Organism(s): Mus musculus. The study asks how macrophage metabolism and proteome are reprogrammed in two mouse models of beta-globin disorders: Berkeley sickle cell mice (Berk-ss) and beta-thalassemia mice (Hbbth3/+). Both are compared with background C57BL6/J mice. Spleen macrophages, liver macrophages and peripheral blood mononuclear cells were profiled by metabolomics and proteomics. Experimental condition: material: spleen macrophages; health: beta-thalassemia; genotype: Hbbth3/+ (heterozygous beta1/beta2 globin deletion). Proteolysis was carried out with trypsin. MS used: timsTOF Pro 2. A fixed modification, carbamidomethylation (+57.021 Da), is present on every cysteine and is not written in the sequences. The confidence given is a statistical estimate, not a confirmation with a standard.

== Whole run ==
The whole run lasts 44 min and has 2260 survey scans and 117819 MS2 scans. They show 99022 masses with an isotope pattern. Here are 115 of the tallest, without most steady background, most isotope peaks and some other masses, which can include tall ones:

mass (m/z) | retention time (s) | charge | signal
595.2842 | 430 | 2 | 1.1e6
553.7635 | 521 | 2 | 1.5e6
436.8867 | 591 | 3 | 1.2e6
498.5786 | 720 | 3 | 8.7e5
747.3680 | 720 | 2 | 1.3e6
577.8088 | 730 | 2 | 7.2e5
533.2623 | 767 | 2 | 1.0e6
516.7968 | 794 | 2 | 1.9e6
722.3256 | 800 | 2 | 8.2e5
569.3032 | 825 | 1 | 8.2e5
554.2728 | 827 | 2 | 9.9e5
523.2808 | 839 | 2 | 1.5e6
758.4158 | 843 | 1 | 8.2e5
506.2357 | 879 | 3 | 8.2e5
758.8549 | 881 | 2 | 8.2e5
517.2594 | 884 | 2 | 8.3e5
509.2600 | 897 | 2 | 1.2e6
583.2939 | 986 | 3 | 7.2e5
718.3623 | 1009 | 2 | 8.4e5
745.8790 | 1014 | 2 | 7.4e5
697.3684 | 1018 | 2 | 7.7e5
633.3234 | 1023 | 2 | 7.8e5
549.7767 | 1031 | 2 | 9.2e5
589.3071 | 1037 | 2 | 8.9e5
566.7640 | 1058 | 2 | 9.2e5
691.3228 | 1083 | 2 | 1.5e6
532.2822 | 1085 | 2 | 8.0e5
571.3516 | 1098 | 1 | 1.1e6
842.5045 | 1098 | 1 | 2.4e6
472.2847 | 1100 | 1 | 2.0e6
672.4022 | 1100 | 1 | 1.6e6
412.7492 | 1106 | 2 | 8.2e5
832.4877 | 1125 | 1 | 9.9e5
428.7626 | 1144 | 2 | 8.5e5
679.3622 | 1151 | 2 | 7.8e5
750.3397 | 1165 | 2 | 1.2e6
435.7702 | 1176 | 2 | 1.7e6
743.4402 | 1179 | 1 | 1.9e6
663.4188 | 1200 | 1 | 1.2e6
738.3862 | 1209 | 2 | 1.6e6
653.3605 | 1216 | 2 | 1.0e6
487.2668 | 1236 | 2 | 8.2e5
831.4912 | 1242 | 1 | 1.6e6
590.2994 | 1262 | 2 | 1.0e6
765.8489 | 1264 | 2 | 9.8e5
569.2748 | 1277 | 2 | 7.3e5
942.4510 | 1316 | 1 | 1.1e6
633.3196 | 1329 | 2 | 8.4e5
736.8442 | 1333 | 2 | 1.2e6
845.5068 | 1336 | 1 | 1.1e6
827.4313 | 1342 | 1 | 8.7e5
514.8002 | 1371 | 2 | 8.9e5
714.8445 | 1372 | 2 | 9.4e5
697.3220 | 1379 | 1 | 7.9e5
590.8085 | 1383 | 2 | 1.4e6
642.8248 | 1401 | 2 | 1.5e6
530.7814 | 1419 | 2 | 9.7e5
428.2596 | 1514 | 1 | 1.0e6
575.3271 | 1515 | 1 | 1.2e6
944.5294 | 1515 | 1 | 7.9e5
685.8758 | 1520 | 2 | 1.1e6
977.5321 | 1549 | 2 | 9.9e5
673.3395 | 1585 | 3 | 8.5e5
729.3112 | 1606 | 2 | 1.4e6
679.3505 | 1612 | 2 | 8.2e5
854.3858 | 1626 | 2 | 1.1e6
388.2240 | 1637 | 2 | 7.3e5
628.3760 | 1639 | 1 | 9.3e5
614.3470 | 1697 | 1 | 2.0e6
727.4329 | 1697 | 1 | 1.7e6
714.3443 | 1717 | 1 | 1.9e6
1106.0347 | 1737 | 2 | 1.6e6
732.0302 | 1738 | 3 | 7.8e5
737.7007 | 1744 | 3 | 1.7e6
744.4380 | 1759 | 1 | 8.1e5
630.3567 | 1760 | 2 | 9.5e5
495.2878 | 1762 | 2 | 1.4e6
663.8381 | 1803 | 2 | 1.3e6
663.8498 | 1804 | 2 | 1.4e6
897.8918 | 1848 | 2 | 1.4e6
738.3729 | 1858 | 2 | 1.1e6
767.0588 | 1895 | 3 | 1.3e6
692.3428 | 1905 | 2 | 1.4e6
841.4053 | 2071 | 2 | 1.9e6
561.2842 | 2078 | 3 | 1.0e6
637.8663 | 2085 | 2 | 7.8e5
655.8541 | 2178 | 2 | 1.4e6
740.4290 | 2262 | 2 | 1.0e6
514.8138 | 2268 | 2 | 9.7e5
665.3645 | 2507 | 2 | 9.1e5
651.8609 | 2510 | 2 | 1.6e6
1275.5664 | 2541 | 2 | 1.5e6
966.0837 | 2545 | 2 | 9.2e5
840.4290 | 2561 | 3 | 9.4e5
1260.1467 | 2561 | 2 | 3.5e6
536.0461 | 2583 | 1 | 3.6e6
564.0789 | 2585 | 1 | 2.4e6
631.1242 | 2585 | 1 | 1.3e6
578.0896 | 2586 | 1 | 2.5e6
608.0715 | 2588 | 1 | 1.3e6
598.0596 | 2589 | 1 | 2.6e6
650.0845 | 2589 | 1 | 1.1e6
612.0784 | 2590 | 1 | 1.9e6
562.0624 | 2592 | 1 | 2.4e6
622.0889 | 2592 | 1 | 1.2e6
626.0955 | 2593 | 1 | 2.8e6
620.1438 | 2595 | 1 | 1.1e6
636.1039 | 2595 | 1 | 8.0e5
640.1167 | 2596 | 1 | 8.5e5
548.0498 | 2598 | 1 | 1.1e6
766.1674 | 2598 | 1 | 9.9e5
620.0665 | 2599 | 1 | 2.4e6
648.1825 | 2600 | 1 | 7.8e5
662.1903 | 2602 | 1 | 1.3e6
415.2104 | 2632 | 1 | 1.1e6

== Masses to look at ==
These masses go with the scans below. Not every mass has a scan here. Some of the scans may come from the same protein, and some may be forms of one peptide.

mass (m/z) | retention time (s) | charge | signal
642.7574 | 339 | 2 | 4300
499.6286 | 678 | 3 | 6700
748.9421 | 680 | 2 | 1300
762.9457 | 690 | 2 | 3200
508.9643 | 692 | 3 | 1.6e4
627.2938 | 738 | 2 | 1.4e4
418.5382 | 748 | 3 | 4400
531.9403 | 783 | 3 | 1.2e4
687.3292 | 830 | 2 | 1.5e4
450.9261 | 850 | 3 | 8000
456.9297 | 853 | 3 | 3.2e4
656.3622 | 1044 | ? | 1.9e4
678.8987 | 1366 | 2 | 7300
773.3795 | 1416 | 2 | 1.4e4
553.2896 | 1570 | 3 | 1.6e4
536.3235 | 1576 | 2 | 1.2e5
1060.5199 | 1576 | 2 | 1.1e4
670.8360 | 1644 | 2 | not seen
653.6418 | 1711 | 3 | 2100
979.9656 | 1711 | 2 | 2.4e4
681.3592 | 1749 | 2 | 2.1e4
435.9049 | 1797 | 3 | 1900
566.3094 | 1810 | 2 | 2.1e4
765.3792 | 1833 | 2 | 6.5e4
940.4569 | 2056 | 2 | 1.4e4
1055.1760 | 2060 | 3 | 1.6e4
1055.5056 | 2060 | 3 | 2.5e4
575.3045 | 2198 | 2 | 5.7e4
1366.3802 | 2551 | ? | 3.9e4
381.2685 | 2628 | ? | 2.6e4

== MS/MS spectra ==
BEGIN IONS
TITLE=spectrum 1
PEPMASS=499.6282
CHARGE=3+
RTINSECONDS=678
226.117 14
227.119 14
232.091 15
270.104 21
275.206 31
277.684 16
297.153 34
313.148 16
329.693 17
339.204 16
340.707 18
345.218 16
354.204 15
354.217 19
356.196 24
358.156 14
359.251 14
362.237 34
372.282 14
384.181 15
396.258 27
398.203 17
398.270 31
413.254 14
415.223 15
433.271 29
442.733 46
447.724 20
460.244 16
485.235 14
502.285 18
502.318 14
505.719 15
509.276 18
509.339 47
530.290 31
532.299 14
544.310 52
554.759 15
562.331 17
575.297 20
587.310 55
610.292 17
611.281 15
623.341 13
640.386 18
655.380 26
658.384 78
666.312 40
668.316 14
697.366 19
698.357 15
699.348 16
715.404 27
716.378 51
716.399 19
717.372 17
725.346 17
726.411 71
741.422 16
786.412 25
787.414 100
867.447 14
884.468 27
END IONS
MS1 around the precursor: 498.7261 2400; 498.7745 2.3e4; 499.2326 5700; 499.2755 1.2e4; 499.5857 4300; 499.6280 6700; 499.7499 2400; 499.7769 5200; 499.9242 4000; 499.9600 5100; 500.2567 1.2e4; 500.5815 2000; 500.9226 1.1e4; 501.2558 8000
Proposed sequence: SGSVKPVALPQASKK, probability 0.99
Peak labels:
ion	m/z
y2	275.206
y3	362.237
y4	433.271
y6	658.384
y6^2	329.693
b3	232.091
b7	655.380
b8	726.411
y5-17	544.310
b4-18	313.148
int PQA	297.153
int KPVA	396.258

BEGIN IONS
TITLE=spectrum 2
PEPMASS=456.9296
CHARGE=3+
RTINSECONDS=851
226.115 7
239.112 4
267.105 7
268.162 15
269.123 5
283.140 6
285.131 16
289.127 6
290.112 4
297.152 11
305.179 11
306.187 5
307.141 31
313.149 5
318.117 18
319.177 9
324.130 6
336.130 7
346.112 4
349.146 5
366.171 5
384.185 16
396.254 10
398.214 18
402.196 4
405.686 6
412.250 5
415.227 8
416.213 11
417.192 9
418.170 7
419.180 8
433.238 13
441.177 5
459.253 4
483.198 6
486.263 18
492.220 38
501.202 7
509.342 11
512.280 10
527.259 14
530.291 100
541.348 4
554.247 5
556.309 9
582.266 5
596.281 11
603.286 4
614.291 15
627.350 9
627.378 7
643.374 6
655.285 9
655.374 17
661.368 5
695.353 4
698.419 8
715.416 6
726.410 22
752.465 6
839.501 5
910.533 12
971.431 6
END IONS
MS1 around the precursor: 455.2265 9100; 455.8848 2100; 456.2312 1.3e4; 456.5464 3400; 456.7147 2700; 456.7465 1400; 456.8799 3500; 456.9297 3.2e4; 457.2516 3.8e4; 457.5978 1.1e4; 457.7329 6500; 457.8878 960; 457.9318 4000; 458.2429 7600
Relative to scan 1, the neutral mass is about 128.10 Da lighter. Recurring here: scan 1's b7 and b8. Shifted by that mass: that scan's y4 to 305.179 (y3 here), y6 to 530.291 (y5 here).
Proposed sequence: SGSVKPVALPQASK, probability 0.99
Peak labels:
ion	m/z
y3	305.179
y4	433.238
y5	530.291
y6	643.374
y9	910.533
b5	459.253
b6	556.309
b7	655.374
b8	726.410
b9	839.501
y4-18	415.227
y4-17	416.213
y5-18	512.280
b4-18	313.149
a7	627.378
a8	698.419
int PVA	268.162
int PQA	297.152
int PQAS	384.185

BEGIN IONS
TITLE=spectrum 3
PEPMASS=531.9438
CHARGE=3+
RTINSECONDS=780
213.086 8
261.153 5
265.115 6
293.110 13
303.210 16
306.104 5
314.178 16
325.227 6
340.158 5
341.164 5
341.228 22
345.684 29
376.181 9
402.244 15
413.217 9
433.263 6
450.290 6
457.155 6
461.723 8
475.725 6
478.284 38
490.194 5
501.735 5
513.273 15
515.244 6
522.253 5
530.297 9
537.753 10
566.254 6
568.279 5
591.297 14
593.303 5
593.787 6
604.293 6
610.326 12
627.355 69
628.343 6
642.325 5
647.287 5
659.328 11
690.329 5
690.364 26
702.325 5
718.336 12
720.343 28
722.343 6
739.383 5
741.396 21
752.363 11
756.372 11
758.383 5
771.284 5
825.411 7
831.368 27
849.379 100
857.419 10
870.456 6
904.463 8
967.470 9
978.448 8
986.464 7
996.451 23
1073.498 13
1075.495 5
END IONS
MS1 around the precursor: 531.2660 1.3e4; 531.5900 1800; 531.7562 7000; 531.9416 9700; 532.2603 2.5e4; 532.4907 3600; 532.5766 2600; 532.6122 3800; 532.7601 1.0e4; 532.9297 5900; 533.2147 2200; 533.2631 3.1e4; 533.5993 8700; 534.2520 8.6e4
Proposed sequence: AIRHPDYNPQNIR, probability 0.99
Peak labels:
ion	m/z
y3	402.244
y4	530.297
y5	627.355
y5^2	314.178
y6	741.396
y7	904.463
b3	341.228
b4	478.284
b6	690.364
b6^2	345.684
b8	967.470
y4-17	513.273
y5-17	610.326
y8-17^2	501.735
b8-17^2	475.725
a4	450.290
int NPQ	340.158

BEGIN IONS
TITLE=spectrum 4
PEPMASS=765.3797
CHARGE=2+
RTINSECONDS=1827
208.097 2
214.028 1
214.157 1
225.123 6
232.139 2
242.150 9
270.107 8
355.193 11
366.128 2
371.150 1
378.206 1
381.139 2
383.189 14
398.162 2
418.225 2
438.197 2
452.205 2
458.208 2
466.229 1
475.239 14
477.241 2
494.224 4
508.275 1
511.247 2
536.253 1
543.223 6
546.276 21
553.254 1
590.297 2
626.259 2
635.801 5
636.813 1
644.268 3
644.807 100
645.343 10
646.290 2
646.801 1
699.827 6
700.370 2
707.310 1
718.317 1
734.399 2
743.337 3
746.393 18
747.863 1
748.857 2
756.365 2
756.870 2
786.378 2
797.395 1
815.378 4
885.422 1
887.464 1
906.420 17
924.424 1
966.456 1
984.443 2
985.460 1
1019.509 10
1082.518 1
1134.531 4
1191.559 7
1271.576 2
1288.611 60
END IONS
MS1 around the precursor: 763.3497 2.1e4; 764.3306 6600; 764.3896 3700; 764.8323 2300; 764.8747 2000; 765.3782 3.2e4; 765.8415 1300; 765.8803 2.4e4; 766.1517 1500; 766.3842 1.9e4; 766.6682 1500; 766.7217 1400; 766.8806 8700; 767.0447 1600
Proposed sequence: LQPGDLCTVAGWGR, probability 0.99
Peak labels:
ion	m/z
y2	232.139
y3	418.225
y4	475.239
y5	546.276
y6	645.343
y7	746.393
y8	906.420
y9	1019.509
y10	1134.531
y11	1191.559
y12	1288.611
y12^2	644.807
b2	242.150
b5	511.247
b8	885.422
y4-17	458.208
y12-17	1271.576
y12-18^2	635.801
y13-18^2	699.827
b2-17	225.123
b5-17	494.224
b9-18	966.456
a2	214.157
prec-18^2	756.365
prec-17^2	756.870
int PGD	270.107
int PGDL	383.189
int PGDLC	543.223
int PGDLCT	644.268

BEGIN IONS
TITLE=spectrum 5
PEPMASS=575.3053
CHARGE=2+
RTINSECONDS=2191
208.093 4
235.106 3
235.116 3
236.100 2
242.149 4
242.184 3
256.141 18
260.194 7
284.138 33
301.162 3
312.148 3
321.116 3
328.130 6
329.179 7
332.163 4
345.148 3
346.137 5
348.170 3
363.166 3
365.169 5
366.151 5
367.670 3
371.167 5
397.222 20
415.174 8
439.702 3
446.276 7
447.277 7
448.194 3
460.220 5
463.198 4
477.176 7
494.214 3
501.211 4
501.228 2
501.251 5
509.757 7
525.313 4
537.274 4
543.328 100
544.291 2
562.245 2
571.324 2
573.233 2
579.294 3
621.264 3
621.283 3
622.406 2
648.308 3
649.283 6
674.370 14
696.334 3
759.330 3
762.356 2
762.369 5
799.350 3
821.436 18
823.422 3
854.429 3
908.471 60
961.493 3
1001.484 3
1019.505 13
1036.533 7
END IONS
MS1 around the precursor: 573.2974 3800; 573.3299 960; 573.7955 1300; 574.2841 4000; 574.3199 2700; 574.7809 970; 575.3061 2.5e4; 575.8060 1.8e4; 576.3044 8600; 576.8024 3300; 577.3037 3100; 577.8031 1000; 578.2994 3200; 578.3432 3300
Proposed sequence: IQSFMPWIK, probability 0.99
Peak labels:
ion	m/z
y2	260.194
y3	446.276
y4	543.328
y5	674.370
y6	821.436
y7	908.471
y8	1036.533
b2	242.149
b3	329.179
y2-18	242.184
y8-17	1019.505
y8-18^2	509.757
int SF	235.106
int PW	284.138
int QSF	363.166
int SFM	366.151
int PWI	397.222
int SFMP	463.198
int FMPW	562.245

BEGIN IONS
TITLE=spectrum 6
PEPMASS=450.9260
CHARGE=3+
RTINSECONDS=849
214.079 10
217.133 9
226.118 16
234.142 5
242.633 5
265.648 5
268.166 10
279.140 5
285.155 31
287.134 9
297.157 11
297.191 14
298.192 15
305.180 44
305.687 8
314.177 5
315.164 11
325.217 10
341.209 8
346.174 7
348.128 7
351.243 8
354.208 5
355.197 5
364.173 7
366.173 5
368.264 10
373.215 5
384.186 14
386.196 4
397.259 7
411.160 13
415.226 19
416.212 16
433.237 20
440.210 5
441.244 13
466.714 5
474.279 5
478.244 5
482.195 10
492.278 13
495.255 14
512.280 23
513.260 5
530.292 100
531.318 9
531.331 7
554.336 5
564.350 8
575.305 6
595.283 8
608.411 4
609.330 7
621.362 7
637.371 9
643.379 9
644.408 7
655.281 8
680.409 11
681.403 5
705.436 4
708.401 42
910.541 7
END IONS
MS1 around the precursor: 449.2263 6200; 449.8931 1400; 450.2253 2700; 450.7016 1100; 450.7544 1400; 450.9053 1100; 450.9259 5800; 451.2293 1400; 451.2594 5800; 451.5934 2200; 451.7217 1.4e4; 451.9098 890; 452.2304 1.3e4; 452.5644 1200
Proposed sequence: S[-18.0106]GSVKPVALPQASK, probability 0.45; or SGS[-18.0106]VKPVALPQASK, probability 0.45
Positional isomers that this scan does not fully resolve.
Peak labels under the best match:
ion	m/z
y2	234.142
y3	305.180
y4	433.237
y5	530.292
y5^2	265.648
y6	643.379
y9	910.541
b3	214.079
b5	441.244
b7	637.371
b8	708.401
y4-18	415.226
y4-17	416.212
y5-18	512.280
y5-17	513.260
a8	680.409
int PQ	226.118
int PVA	268.166
int QAS	287.134
int PQA	297.157
int PQAS	384.186

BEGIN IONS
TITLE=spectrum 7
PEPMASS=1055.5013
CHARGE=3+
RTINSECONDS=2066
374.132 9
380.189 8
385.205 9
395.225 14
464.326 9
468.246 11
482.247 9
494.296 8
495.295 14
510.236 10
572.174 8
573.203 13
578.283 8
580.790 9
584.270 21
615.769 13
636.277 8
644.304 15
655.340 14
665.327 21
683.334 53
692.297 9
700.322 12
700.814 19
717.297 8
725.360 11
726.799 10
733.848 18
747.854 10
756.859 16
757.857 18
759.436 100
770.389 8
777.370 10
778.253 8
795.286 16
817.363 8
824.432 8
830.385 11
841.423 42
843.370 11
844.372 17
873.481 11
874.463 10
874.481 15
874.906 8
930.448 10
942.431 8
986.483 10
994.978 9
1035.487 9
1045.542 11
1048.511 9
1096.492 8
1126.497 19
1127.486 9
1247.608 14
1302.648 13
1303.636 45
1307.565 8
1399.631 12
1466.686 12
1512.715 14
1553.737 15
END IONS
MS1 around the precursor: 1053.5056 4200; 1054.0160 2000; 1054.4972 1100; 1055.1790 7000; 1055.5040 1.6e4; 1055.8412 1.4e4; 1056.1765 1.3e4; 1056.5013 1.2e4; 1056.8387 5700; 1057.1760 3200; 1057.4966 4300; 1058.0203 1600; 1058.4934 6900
Proposed sequence: GDSGGPLVCSNVAQGIVSYGSNN[+0.9840]GNPPAVFTK, probability 0.75; or GDSGGPLVCSNVAQGIVSYGSNNGN[+0.9840]PPAVFTK, probability 0.10
Positional isomers that this scan does not fully resolve.
Peak labels under the best match:
ion	m/z
y3	395.225
y4	494.296
y7	759.436
y8	873.481
y10	1045.542
y13	1303.636
y14	1466.686
y14^2	733.848
y15	1553.737
y15^2	777.370
b5	374.132
b7	584.270
b8	683.334
b9	843.370
b15	1399.631
b16	1512.715
b8-18	665.327
b12-17	1126.497
a8	655.340

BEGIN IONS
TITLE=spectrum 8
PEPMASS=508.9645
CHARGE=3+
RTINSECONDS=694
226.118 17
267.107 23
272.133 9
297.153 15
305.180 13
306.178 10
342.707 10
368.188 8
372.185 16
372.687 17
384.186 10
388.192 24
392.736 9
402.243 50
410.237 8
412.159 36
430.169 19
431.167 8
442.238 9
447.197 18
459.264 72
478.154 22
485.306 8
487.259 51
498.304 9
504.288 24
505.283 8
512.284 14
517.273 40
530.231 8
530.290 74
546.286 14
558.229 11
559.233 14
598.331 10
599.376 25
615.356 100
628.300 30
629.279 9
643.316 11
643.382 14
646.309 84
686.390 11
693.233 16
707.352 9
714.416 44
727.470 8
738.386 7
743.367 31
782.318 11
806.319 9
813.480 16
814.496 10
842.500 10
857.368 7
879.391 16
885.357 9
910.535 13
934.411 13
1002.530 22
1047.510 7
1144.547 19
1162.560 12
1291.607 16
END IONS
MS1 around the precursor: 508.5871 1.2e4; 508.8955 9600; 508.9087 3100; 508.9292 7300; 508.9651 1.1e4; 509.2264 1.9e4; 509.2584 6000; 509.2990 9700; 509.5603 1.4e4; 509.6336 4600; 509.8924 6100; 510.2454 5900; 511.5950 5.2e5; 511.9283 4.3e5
Compared with scan 2, the neutral mass is about 156.10 Da heavier. Recurring here: that scan's y3, y5, y6 and y9. Shifted by that mass: that scan's b5 to 615.356 (b6 here).
Proposed sequence: RSGSVKPVALPQASK, probability 0.99
Peak labels:
ion	m/z
y3	305.180
y5	530.290
y6	643.382
y7	714.416
y8	813.480
y9	910.535
b4	388.192
b5	487.259
b6	615.356
b10^2	498.304
y5-18	512.284
b6-17	598.331
a5	459.264
int PQA	297.153
int PQAS	384.186
int ALPQ	410.237

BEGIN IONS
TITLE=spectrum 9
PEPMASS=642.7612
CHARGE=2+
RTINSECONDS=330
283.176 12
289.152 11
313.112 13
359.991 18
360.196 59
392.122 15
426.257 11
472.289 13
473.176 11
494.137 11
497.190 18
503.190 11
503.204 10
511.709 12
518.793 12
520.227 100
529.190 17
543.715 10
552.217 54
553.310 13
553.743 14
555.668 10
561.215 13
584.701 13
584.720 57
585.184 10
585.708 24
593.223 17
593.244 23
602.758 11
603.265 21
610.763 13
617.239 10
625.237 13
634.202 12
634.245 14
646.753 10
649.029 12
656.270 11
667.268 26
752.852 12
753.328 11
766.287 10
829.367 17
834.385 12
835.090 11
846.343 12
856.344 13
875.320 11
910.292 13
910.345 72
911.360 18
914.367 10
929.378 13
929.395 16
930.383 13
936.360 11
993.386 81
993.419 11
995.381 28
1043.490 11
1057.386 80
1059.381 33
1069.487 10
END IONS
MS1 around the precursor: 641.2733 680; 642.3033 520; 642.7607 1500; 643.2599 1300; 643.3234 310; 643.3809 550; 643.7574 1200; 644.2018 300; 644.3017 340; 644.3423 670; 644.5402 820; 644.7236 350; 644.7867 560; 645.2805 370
Proposed sequence: VQM[+15.9949]DQM[+15.9949]CANR, probability 0.99
Peak labels:
ion	m/z
y3	360.196
y4	520.227
y5	667.268
y7	910.345
y8	1057.386
y8^2	529.190
y9^2	593.223
y4-17	503.204
y5-64	603.265
y7-64	846.343
y8-64	993.386
y9-17^2	584.720
b4-17	473.176
prec-17^2	634.245

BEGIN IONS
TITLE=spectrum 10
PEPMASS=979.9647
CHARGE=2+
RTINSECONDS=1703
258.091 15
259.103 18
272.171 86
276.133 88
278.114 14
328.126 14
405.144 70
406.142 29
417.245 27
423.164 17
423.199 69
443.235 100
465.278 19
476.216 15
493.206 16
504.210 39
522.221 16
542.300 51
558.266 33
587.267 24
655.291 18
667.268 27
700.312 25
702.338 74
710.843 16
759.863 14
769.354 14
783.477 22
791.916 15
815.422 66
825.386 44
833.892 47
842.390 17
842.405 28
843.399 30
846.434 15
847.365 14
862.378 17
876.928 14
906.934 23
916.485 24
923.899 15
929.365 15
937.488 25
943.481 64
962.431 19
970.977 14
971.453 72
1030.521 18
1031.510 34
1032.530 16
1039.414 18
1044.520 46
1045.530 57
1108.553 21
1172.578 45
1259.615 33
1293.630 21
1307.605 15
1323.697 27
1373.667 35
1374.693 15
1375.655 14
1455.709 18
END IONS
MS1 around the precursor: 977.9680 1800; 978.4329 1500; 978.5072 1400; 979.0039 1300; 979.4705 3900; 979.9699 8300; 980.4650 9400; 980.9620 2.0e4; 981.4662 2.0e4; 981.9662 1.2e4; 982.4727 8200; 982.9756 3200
Proposed sequence: FQFYNSQTQICVGNPR, probability 0.99
Peak labels:
ion	m/z
y2	272.171
y4	443.235
y5	542.300
y6	702.338
y7	815.422
y8	943.481
y9	1044.520
y10	1172.578
y11	1259.615
y12	1373.667
y14^2	842.405
b2	276.133
b3	423.199
b5	700.312
y13-18^2	759.863
y14-17^2	833.892
b2-17	259.103
prec-17^2	971.453
int YN	278.114
int YNSQ	493.206
y9 isotope	1045.530

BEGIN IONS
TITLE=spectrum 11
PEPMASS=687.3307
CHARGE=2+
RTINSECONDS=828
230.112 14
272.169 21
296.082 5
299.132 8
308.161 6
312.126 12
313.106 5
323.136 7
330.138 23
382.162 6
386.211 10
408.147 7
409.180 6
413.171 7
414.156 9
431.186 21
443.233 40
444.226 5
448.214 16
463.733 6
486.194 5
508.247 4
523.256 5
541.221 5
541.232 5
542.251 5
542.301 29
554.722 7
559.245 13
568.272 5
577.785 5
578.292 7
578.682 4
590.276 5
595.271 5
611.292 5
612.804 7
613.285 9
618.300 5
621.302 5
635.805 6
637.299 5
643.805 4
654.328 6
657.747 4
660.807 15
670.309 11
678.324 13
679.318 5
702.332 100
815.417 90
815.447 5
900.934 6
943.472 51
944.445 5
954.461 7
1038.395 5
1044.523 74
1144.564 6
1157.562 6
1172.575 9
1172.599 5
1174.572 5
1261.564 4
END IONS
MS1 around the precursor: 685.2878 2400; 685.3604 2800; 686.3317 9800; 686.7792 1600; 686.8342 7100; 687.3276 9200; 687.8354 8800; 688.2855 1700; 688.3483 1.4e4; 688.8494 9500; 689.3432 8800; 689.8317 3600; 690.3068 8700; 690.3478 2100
Against scan 10, this peptide measures about 585.27 Da lighter. The peaks in common include scan 10's y2, y4, y5, y6, y7, y8, y9 and y10.
Proposed sequence: NSQTQICVGNPR, probability 0.99
Peak labels:
ion	m/z
y2	272.169
y3	386.211
y4	443.233
y5	542.301
y6	702.332
y7	815.417
y8	943.472
y9	1044.523
y10	1172.575
b3	330.138
b4	431.186
b5	559.245
y10-18^2	577.785
y11-18^2	621.302
b3-18	312.126
b4-18	413.171
b4-17	414.156
b5-18	541.232
prec-18^2	678.324
int QT	230.112

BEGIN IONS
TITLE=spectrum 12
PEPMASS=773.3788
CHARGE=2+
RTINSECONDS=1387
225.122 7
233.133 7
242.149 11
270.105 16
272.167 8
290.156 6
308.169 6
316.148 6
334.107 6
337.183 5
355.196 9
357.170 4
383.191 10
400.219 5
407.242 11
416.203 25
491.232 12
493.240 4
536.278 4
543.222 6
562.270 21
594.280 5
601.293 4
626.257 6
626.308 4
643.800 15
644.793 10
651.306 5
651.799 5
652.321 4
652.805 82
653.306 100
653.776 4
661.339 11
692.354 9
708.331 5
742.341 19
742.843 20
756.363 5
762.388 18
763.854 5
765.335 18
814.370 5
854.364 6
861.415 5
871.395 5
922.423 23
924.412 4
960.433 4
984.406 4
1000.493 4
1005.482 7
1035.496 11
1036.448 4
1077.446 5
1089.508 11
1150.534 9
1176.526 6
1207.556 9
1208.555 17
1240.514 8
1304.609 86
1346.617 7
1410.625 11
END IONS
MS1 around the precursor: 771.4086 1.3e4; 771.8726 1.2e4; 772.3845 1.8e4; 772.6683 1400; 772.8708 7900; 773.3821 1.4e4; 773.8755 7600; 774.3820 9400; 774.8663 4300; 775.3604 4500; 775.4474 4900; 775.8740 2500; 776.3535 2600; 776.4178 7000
Relative to scan 4, this peptide measures about 16.00 Da heavier. Shared peaks include that scan's b2. Shifted by that mass: scan 4's y4 to 491.232, y5 to 562.270, y6 to 661.339, y7 to 762.388, y8 to 922.423.
Proposed sequence: LQPGDLCTVAGW[+15.9949]GR, probability 0.70
Peak labels:
ion	m/z
y4	491.232
y5	562.270
y6	661.339
y7	762.388
y8	922.423
y9	1035.496
y10	1150.534
y11	1207.556
y12	1304.609
y12^2	652.805
b2	242.149
y3-18	416.203
y12-18^2	643.800
y13-17^2	708.331
b2-17	225.122
b5-18	493.240
int PGDL	383.191
int PGDLC	543.222
y12^2 isotope	653.306

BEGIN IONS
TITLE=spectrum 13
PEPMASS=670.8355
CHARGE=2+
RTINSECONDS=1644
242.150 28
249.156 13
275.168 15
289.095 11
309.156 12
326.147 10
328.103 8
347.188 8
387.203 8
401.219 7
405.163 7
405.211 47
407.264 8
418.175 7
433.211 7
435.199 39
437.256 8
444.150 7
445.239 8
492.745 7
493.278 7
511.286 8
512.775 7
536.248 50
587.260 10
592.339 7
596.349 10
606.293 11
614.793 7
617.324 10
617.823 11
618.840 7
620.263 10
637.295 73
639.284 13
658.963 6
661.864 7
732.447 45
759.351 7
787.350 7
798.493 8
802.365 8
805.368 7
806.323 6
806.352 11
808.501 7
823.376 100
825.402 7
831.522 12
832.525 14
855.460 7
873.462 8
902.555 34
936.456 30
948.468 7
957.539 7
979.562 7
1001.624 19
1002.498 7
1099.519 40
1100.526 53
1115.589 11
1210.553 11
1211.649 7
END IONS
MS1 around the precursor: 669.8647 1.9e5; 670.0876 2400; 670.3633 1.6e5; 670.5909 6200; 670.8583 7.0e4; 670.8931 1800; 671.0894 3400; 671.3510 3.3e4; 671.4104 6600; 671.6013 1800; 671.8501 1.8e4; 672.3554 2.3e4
Proposed sequence: LQYLWTTCQK, probability 0.99
Peak labels:
ion	m/z
y2	275.168
y3	435.199
y4	536.248
y5	637.295
y6	823.376
y7	936.456
y8	1099.519
b2	242.150
b3	405.211
y3-17	418.175
y5-17	620.263
y6-18	805.368
y6-17	806.352
y9-17	1210.553
b3-18	387.203
int CQ	289.095
int LWT	401.219
y8 isotope	1100.526

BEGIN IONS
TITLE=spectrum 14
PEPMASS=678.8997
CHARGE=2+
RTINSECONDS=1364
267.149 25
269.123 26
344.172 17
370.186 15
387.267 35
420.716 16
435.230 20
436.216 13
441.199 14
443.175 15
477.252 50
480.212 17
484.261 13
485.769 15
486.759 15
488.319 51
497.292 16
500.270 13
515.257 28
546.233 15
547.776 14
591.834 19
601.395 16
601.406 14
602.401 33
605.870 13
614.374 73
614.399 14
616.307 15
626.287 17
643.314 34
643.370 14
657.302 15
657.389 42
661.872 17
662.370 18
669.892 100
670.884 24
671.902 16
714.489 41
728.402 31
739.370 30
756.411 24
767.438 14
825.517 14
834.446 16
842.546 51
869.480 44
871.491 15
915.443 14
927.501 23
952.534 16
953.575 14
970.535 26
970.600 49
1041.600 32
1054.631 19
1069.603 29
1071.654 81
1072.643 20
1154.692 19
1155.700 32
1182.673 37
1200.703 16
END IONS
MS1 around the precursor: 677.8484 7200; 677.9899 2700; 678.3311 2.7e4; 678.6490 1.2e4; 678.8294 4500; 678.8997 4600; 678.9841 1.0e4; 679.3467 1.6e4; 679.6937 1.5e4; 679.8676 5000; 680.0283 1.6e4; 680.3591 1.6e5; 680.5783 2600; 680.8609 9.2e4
Proposed sequence: ERTQQLITVLR, probability 0.99
Peak labels:
ion	m/z
y3	387.267
y4	488.319
y5	601.406
y6	714.489
y7	842.546
y8	970.600
y9	1071.654
y10^2	614.374
b4	515.257
b5	643.314
b6	756.411
b7	869.480
b8	970.535
b8^2	485.769
b9	1069.603
b10	1182.673
b10^2	591.834
y7-17	825.517
y8-17	953.575
y9-17	1054.631
y10-17^2	605.870
b2-17	269.123
b5-17	626.287
b6-17	739.370
b6-17^2	370.186
b8-18	952.534
b8-17^2	477.252
a6	728.402
a9	1041.600
a10	1154.692
prec-18^2	669.892

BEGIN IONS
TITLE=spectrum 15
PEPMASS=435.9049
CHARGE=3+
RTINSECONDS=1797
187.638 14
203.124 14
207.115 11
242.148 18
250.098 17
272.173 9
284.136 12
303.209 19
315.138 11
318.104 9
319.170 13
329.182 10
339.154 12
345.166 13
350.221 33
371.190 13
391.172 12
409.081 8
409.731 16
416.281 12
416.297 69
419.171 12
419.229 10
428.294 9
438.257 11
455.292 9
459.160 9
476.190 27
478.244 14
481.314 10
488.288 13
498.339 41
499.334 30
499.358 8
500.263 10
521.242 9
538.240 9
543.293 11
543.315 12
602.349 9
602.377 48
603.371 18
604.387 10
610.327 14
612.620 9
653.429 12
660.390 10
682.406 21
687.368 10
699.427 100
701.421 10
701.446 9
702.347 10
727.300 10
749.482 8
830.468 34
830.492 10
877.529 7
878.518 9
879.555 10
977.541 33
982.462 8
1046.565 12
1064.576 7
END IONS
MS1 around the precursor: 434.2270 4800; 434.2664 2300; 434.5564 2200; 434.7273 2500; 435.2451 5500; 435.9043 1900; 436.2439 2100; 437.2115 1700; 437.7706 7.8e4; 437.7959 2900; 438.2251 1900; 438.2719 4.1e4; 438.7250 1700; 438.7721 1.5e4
Against scan 5, this peptide measures about 156.10 Da heavier. Recurring here: scan 5's b2 and b3. Moved by the same mass: scan 5's y2 to 416.297 (y3 here), y3 to 602.377 (y4 here), y4 to 699.427 (y5 here), y5 to 830.468 (y6 here), y6 to 977.541 (y7 here).
Proposed sequence: IQSFMPWIKR, probability 0.99
Peak labels:
ion	m/z
y2	303.209
y3	416.297
y4	602.377
y5	699.427
y5^2	350.221
y6	830.468
y7	977.541
y8	1064.576
b2	242.148
b3	329.182
y5-17	682.406
y8-18	1046.565

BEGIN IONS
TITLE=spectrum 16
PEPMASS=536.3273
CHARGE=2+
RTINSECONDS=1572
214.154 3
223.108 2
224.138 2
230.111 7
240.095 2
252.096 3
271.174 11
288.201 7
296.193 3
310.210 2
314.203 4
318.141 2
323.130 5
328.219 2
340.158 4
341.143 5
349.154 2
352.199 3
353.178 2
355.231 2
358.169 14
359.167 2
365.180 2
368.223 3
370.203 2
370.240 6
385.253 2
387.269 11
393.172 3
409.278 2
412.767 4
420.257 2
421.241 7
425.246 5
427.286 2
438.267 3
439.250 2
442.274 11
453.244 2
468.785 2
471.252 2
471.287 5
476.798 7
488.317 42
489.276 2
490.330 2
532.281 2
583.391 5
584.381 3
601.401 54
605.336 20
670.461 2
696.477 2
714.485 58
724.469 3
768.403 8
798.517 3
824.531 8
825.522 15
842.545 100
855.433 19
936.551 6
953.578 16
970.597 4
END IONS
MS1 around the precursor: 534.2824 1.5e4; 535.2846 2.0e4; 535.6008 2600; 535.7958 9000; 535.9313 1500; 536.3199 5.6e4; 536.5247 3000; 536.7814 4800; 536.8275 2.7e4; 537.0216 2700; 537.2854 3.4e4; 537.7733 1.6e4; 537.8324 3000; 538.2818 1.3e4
Compared with scan 14, the neutral mass is about 285.14 Da lighter. The peaks in common include scan 14's y3, y4, y5, y6, y7 and y8. Shifted by that mass: scan 14's b4 to 230.111 (b2 here), b5 to 358.169 (b3 here).
Proposed sequence: TQQLITVLR, probability 0.99
Peak labels:
ion	m/z
y2	288.201
y3	387.269
y4	488.317
y5	601.401
y6	714.485
y7	842.545
y8	970.597
b2	230.111
b3	358.169
b4	471.252
y2-17	271.174
y3-17	370.240
y4-17	471.287
y5-18	583.391
y5-17	584.381
y6-18	696.477
y7-18	824.531
y7-17	825.522
y7-18^2	412.767
y8-17	953.578
y8-18^2	476.798
b3-18	340.158
b3-17	341.143
b4-18	453.244
int LIT-18	310.210
int LIT	328.219
int QLI	355.231
int LITV	427.286
Likely interfering peptide: AFSYYGPLR, 2+, precursor 537.27. Ions: y3 385.253, y4 442.274, y5 605.336, y6 768.403, y7 855.433

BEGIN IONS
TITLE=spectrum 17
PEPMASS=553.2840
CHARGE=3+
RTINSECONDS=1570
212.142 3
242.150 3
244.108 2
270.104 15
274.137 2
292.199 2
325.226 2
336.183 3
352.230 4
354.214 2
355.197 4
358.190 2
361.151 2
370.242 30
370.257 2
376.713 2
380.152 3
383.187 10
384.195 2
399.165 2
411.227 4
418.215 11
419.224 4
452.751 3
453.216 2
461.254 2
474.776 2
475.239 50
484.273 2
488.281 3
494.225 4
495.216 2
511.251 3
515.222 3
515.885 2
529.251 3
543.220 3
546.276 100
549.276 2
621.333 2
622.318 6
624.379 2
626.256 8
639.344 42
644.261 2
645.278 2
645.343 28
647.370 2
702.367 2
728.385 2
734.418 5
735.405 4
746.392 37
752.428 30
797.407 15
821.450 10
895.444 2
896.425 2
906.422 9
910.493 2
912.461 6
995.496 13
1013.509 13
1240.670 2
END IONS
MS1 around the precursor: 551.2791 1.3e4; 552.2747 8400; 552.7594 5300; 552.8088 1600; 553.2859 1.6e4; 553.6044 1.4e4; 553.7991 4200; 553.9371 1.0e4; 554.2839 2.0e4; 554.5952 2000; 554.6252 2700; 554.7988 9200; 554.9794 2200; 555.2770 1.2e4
Compared with scan 4, this peptide measures about 128.09 Da heavier. The peaks in common include that scan's y3, y4, y5, y6, y7 and y8. Shifted by that mass: scan 4's b2 to 370.242 (b3 here), b5 to 639.344 (b6 here), b8 to 1013.509 (b9 here).
Proposed sequence: KLQPGDLCTVAGWGR, probability 0.99
Peak labels:
ion	m/z
y3	418.215
y4	475.239
y5	546.276
y6	645.343
y7	746.392
y8	906.422
b3	370.242
b6	639.344
b7	752.428
b7^2	376.713
b8	912.461
b9	1013.509
y5-17	529.251
y7-18	728.385
b3-18	352.230
b6-18	621.333
b6-17	622.318
b7-18	734.418
b7-17	735.405
b9-18	995.496
int LQ	242.150
int GW	244.108
int CTV	361.151
int PGDLC	543.220

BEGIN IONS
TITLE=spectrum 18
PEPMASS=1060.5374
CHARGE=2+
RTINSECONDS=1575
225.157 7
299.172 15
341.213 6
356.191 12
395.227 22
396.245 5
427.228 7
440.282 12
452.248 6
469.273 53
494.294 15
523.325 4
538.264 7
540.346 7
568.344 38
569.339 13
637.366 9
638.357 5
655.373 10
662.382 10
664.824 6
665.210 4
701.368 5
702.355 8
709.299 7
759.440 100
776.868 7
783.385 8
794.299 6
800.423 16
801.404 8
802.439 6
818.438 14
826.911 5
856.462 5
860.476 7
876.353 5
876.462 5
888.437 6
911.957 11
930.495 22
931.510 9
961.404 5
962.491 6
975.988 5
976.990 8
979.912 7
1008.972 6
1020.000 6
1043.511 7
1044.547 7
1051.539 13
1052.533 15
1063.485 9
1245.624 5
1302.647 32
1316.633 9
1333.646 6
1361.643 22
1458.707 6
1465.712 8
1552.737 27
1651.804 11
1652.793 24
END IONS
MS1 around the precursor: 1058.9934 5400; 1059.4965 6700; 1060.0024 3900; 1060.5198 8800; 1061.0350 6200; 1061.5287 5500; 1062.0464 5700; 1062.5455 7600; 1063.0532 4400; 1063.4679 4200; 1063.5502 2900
Proposed sequence: VAQGIVSYGSNNGNPPAVFTK, probability 0.99
Peak labels:
ion	m/z
y3	395.227
y4	494.294
y6	662.382
y7	759.440
y9	930.495
y10	1044.547
y12	1245.624
y13	1302.647
y14	1465.712
y15	1552.737
y15^2	776.868
y16	1651.804
b3	299.172
b4	356.191
b5	469.273
b6	568.344
b7	655.373
b8	818.438
b10	962.491
b14	1361.643
b15	1458.707
y8-17	856.462
b5-17	452.248
b7-18	637.366
b7-17	638.357
b8-18	800.423
b8-17	801.404
a6	540.346
a14	1333.646
prec-18^2	1051.539

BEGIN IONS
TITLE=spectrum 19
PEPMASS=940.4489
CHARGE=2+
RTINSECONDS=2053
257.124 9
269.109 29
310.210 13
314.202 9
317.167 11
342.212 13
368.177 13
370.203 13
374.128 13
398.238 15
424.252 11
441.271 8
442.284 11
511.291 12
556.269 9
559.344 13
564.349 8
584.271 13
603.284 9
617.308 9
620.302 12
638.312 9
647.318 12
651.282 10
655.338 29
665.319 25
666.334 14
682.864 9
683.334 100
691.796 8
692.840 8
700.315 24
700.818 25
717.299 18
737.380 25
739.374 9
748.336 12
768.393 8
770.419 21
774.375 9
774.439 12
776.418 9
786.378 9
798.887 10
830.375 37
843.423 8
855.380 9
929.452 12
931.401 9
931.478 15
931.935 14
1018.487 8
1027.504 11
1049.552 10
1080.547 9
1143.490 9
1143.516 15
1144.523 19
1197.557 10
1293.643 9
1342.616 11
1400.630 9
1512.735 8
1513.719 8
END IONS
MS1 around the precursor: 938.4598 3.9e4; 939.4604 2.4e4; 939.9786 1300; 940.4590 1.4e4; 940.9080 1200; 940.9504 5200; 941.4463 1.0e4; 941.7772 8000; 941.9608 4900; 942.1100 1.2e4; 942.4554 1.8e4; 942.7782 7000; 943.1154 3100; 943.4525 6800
Proposed sequence: GDSGGPLVCSNVAQGIVSY, probability 0.90
Peak labels:
ion	m/z
y2	269.109
y3	368.177
y6	666.334
y7	737.380
y11	1197.557
b5	374.128
b7	584.271
b8	683.334
b12	1143.516
b14	1342.616
b16	1512.735
b8-18	665.319
a7	556.269
a8	655.338
prec-17^2	931.935
int AQG	257.124
int PLV	310.210
int QGIV	398.238
b12 isotope	1144.523

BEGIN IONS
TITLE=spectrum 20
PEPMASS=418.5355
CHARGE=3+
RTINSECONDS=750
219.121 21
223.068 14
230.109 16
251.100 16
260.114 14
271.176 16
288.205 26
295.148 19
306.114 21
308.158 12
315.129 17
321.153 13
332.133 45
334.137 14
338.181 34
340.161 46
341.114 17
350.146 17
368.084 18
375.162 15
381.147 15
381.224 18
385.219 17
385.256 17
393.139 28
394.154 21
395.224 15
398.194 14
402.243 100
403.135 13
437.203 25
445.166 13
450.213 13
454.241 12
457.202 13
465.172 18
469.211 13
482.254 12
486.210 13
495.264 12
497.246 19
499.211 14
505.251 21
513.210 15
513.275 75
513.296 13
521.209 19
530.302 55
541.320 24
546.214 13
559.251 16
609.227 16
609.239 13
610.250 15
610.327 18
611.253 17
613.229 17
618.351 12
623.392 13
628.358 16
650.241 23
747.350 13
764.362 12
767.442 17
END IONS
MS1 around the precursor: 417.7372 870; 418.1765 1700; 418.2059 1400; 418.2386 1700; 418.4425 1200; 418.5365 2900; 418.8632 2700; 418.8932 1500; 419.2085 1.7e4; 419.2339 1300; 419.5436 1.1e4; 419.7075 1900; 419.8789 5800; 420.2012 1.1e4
Relative to scan 3, the neutral mass is about 340.22 Da lighter. The peaks in common include scan 3's y3 and y4. Moved by the same mass: scan 3's b6 to 350.146 (b3 here).
Proposed sequence: HPDYNPQNIR, probability 0.99
Peak labels:
ion	m/z
y2	288.205
y3	402.243
y4	530.302
b3	350.146
b4	513.210
y2-17	271.176
y3-17	385.219
y4-17	513.275
y5-17	610.327
b3-18	332.133
b5-18	609.239
int NPQ	340.161
int DYN	393.139

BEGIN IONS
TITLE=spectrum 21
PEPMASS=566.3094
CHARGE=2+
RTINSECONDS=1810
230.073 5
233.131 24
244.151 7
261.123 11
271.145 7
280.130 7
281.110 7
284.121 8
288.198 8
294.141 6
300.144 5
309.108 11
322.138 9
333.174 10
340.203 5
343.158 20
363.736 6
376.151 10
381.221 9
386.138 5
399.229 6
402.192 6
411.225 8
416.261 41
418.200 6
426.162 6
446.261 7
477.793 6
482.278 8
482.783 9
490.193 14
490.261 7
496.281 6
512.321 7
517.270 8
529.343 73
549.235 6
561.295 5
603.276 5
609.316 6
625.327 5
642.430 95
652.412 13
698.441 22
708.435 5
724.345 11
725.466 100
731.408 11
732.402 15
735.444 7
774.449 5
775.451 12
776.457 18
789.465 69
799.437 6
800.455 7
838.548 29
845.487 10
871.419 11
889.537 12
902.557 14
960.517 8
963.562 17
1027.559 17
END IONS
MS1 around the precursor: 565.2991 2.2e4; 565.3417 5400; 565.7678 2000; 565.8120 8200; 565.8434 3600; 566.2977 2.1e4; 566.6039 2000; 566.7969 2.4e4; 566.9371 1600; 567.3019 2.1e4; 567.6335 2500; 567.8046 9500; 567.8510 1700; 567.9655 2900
Proposed sequence: NDIM[+15.9949]LLQLR, probability 0.99
Peak labels:
ion	m/z
y2	288.198
y3	416.261
y4	529.343
y5	642.430
y6	789.465
y7	902.557
b2	230.073
b3	343.158
b4	490.193
b5	603.276
y3-17	399.229
y4-17	512.321
y6-64	725.466
y7-64	838.548
int DIM[+15.9949]	376.151
Likely interfering peptide: M[+15.9949]LFDYLADK, 2+, precursor 566.27. Ions: b2 261.123, y3 333.174, y4 446.261, y6 724.345, y7 871.419

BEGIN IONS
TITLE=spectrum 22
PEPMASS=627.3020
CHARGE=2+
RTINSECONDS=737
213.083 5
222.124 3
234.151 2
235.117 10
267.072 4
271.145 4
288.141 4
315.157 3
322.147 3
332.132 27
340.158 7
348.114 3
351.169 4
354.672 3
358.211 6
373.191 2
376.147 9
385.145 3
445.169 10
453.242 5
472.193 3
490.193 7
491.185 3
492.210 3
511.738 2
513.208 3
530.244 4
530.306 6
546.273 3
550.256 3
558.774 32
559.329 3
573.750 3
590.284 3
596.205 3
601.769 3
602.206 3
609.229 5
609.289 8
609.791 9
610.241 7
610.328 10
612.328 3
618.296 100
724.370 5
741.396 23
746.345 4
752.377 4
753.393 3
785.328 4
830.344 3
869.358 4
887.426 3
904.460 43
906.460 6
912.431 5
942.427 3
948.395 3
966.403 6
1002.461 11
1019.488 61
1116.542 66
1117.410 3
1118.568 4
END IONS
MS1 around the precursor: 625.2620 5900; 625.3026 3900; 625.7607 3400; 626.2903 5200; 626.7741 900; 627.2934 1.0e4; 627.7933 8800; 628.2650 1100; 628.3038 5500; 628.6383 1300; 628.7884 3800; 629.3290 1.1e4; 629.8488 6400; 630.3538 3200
Compared with scan 3, this peptide measures about 340.22 Da lighter. Recurring here: that scan's y4, y6 and y7.
Proposed sequence: HPDYNPQNIR, probability 0.99
Peak labels:
ion	m/z
y4	530.306
y6	741.396
y7	904.460
y8	1019.488
y9	1116.542
y9^2	558.774
b2	235.117
b4	513.208
b8	966.403
y5-17	610.328
y6-17	724.370
y7-17	887.426
y8-17	1002.461
y9-17^2	550.256
b3-18	332.132
b8-18	948.395
a3	322.147
prec-18^2	618.296
int PDY	376.147
int PQNI	453.242
int PDYN	490.193

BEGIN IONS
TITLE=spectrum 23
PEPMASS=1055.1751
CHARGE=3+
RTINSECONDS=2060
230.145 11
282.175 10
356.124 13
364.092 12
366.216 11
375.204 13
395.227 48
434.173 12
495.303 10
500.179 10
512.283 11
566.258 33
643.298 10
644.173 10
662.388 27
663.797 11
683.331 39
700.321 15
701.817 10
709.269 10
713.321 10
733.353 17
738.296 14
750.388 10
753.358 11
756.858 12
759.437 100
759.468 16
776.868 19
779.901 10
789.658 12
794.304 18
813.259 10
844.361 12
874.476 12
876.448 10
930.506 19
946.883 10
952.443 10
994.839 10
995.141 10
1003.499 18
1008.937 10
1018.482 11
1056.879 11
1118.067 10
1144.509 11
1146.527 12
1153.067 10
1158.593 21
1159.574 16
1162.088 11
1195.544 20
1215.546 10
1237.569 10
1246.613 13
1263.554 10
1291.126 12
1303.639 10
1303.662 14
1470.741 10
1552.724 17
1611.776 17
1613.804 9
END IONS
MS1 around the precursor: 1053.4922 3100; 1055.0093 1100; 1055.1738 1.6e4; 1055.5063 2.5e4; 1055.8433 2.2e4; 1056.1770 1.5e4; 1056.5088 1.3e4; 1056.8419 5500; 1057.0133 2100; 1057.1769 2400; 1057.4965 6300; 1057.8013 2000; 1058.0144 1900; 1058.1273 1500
Against scan 18, this peptide measures about 1043.44 Da heavier. Recurring here: that scan's y3, y6, y7, y9, y15 and y15^2. Moved by the same mass: that scan's b6 to 1611.776 (b17 here).
Proposed sequence: GDSGGPLVCSNVAQGIVSYGSNNGNPPAVFTK, probability 0.90
Peak labels:
ion	m/z
y3	395.227
y6	662.388
y7	759.437
y9	930.506
y11	1158.593
y14^2	733.353
y15	1552.724
y15^2	776.868
b8	683.331
b17	1611.776
y2-18	230.145
y13-17^2	643.298
b5-18	356.124
b7-18	566.258
int PPAVF	512.283

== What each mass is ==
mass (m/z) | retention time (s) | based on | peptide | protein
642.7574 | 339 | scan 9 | VQM[+15.9949]DQM[+15.9949]CANR | Ctsg
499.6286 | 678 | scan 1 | SGSVKPVALPQASKK | Ctsg
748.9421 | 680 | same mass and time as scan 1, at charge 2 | SGSVKPVALPQASKK | Ctsg
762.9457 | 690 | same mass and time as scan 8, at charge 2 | RSGSVKPVALPQASK | Ctsg
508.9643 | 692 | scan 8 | RSGSVKPVALPQASK | Ctsg
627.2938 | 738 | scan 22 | HPDYNPQNIR | Ctsg
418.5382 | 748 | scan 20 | HPDYNPQNIR | Ctsg
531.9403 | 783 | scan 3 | AIRHPDYNPQNIR | Ctsg
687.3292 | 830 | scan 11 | NSQTQICVGNPR | Ctsg
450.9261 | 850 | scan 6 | S[-18.0106]GSVKPVALPQASK (site uncertain) | Ctsg
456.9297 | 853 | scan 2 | SGSVKPVALPQASK | Ctsg
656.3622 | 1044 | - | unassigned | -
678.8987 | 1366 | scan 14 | ERTQQLITVLR | Ctsg
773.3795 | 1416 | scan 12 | LQPGDLCTVAGW[+15.9949]GR (uncertain) | Ctsg, if the peptide is right
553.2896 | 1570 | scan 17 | KLQPGDLCTVAGWGR | Ctsg
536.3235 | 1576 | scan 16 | TQQLITVLR | Ctsg
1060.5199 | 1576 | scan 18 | VAQGIVSYGSNNGNPPAVFTK | Ctsg
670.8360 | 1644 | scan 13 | LQYLWTTCQK | Arhgap17
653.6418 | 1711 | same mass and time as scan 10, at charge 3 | FQFYNSQTQICVGNPR | Ctsg
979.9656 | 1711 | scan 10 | FQFYNSQTQICVGNPR | Ctsg
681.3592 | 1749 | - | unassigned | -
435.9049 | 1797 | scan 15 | IQSFMPWIKR | Ctsg
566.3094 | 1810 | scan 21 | NDIM[+15.9949]LLQLR | Ctsg
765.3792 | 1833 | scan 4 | LQPGDLCTVAGWGR | Ctsg
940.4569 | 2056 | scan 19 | GDSGGPLVCSNVAQGIVSY | Ctsg
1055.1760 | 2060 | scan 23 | GDSGGPLVCSNVAQGIVSYGSNNGNPPAVFTK | Ctsg
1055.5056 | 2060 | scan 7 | GDSGGPLVCSNVAQGIVSYGSNN[+0.9840]GNPPAVFTK (site uncertain) | Ctsg
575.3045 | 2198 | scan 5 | IQSFMPWIK | Ctsg
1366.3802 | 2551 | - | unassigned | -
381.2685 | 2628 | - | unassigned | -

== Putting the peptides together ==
- Scans 1, 2, 3, 4, 5, 6, 7, 8, 9, 10, 11, 14, 15, 16, 17, 18, 19, 20, 21, 22 and 23: 18 peptides of Cathepsin G (Ctsg, P28293). These scans cover residues 83-115, 120-149, 166-191 and 199-240 of its 261 residues. Scan 12 may belong here too.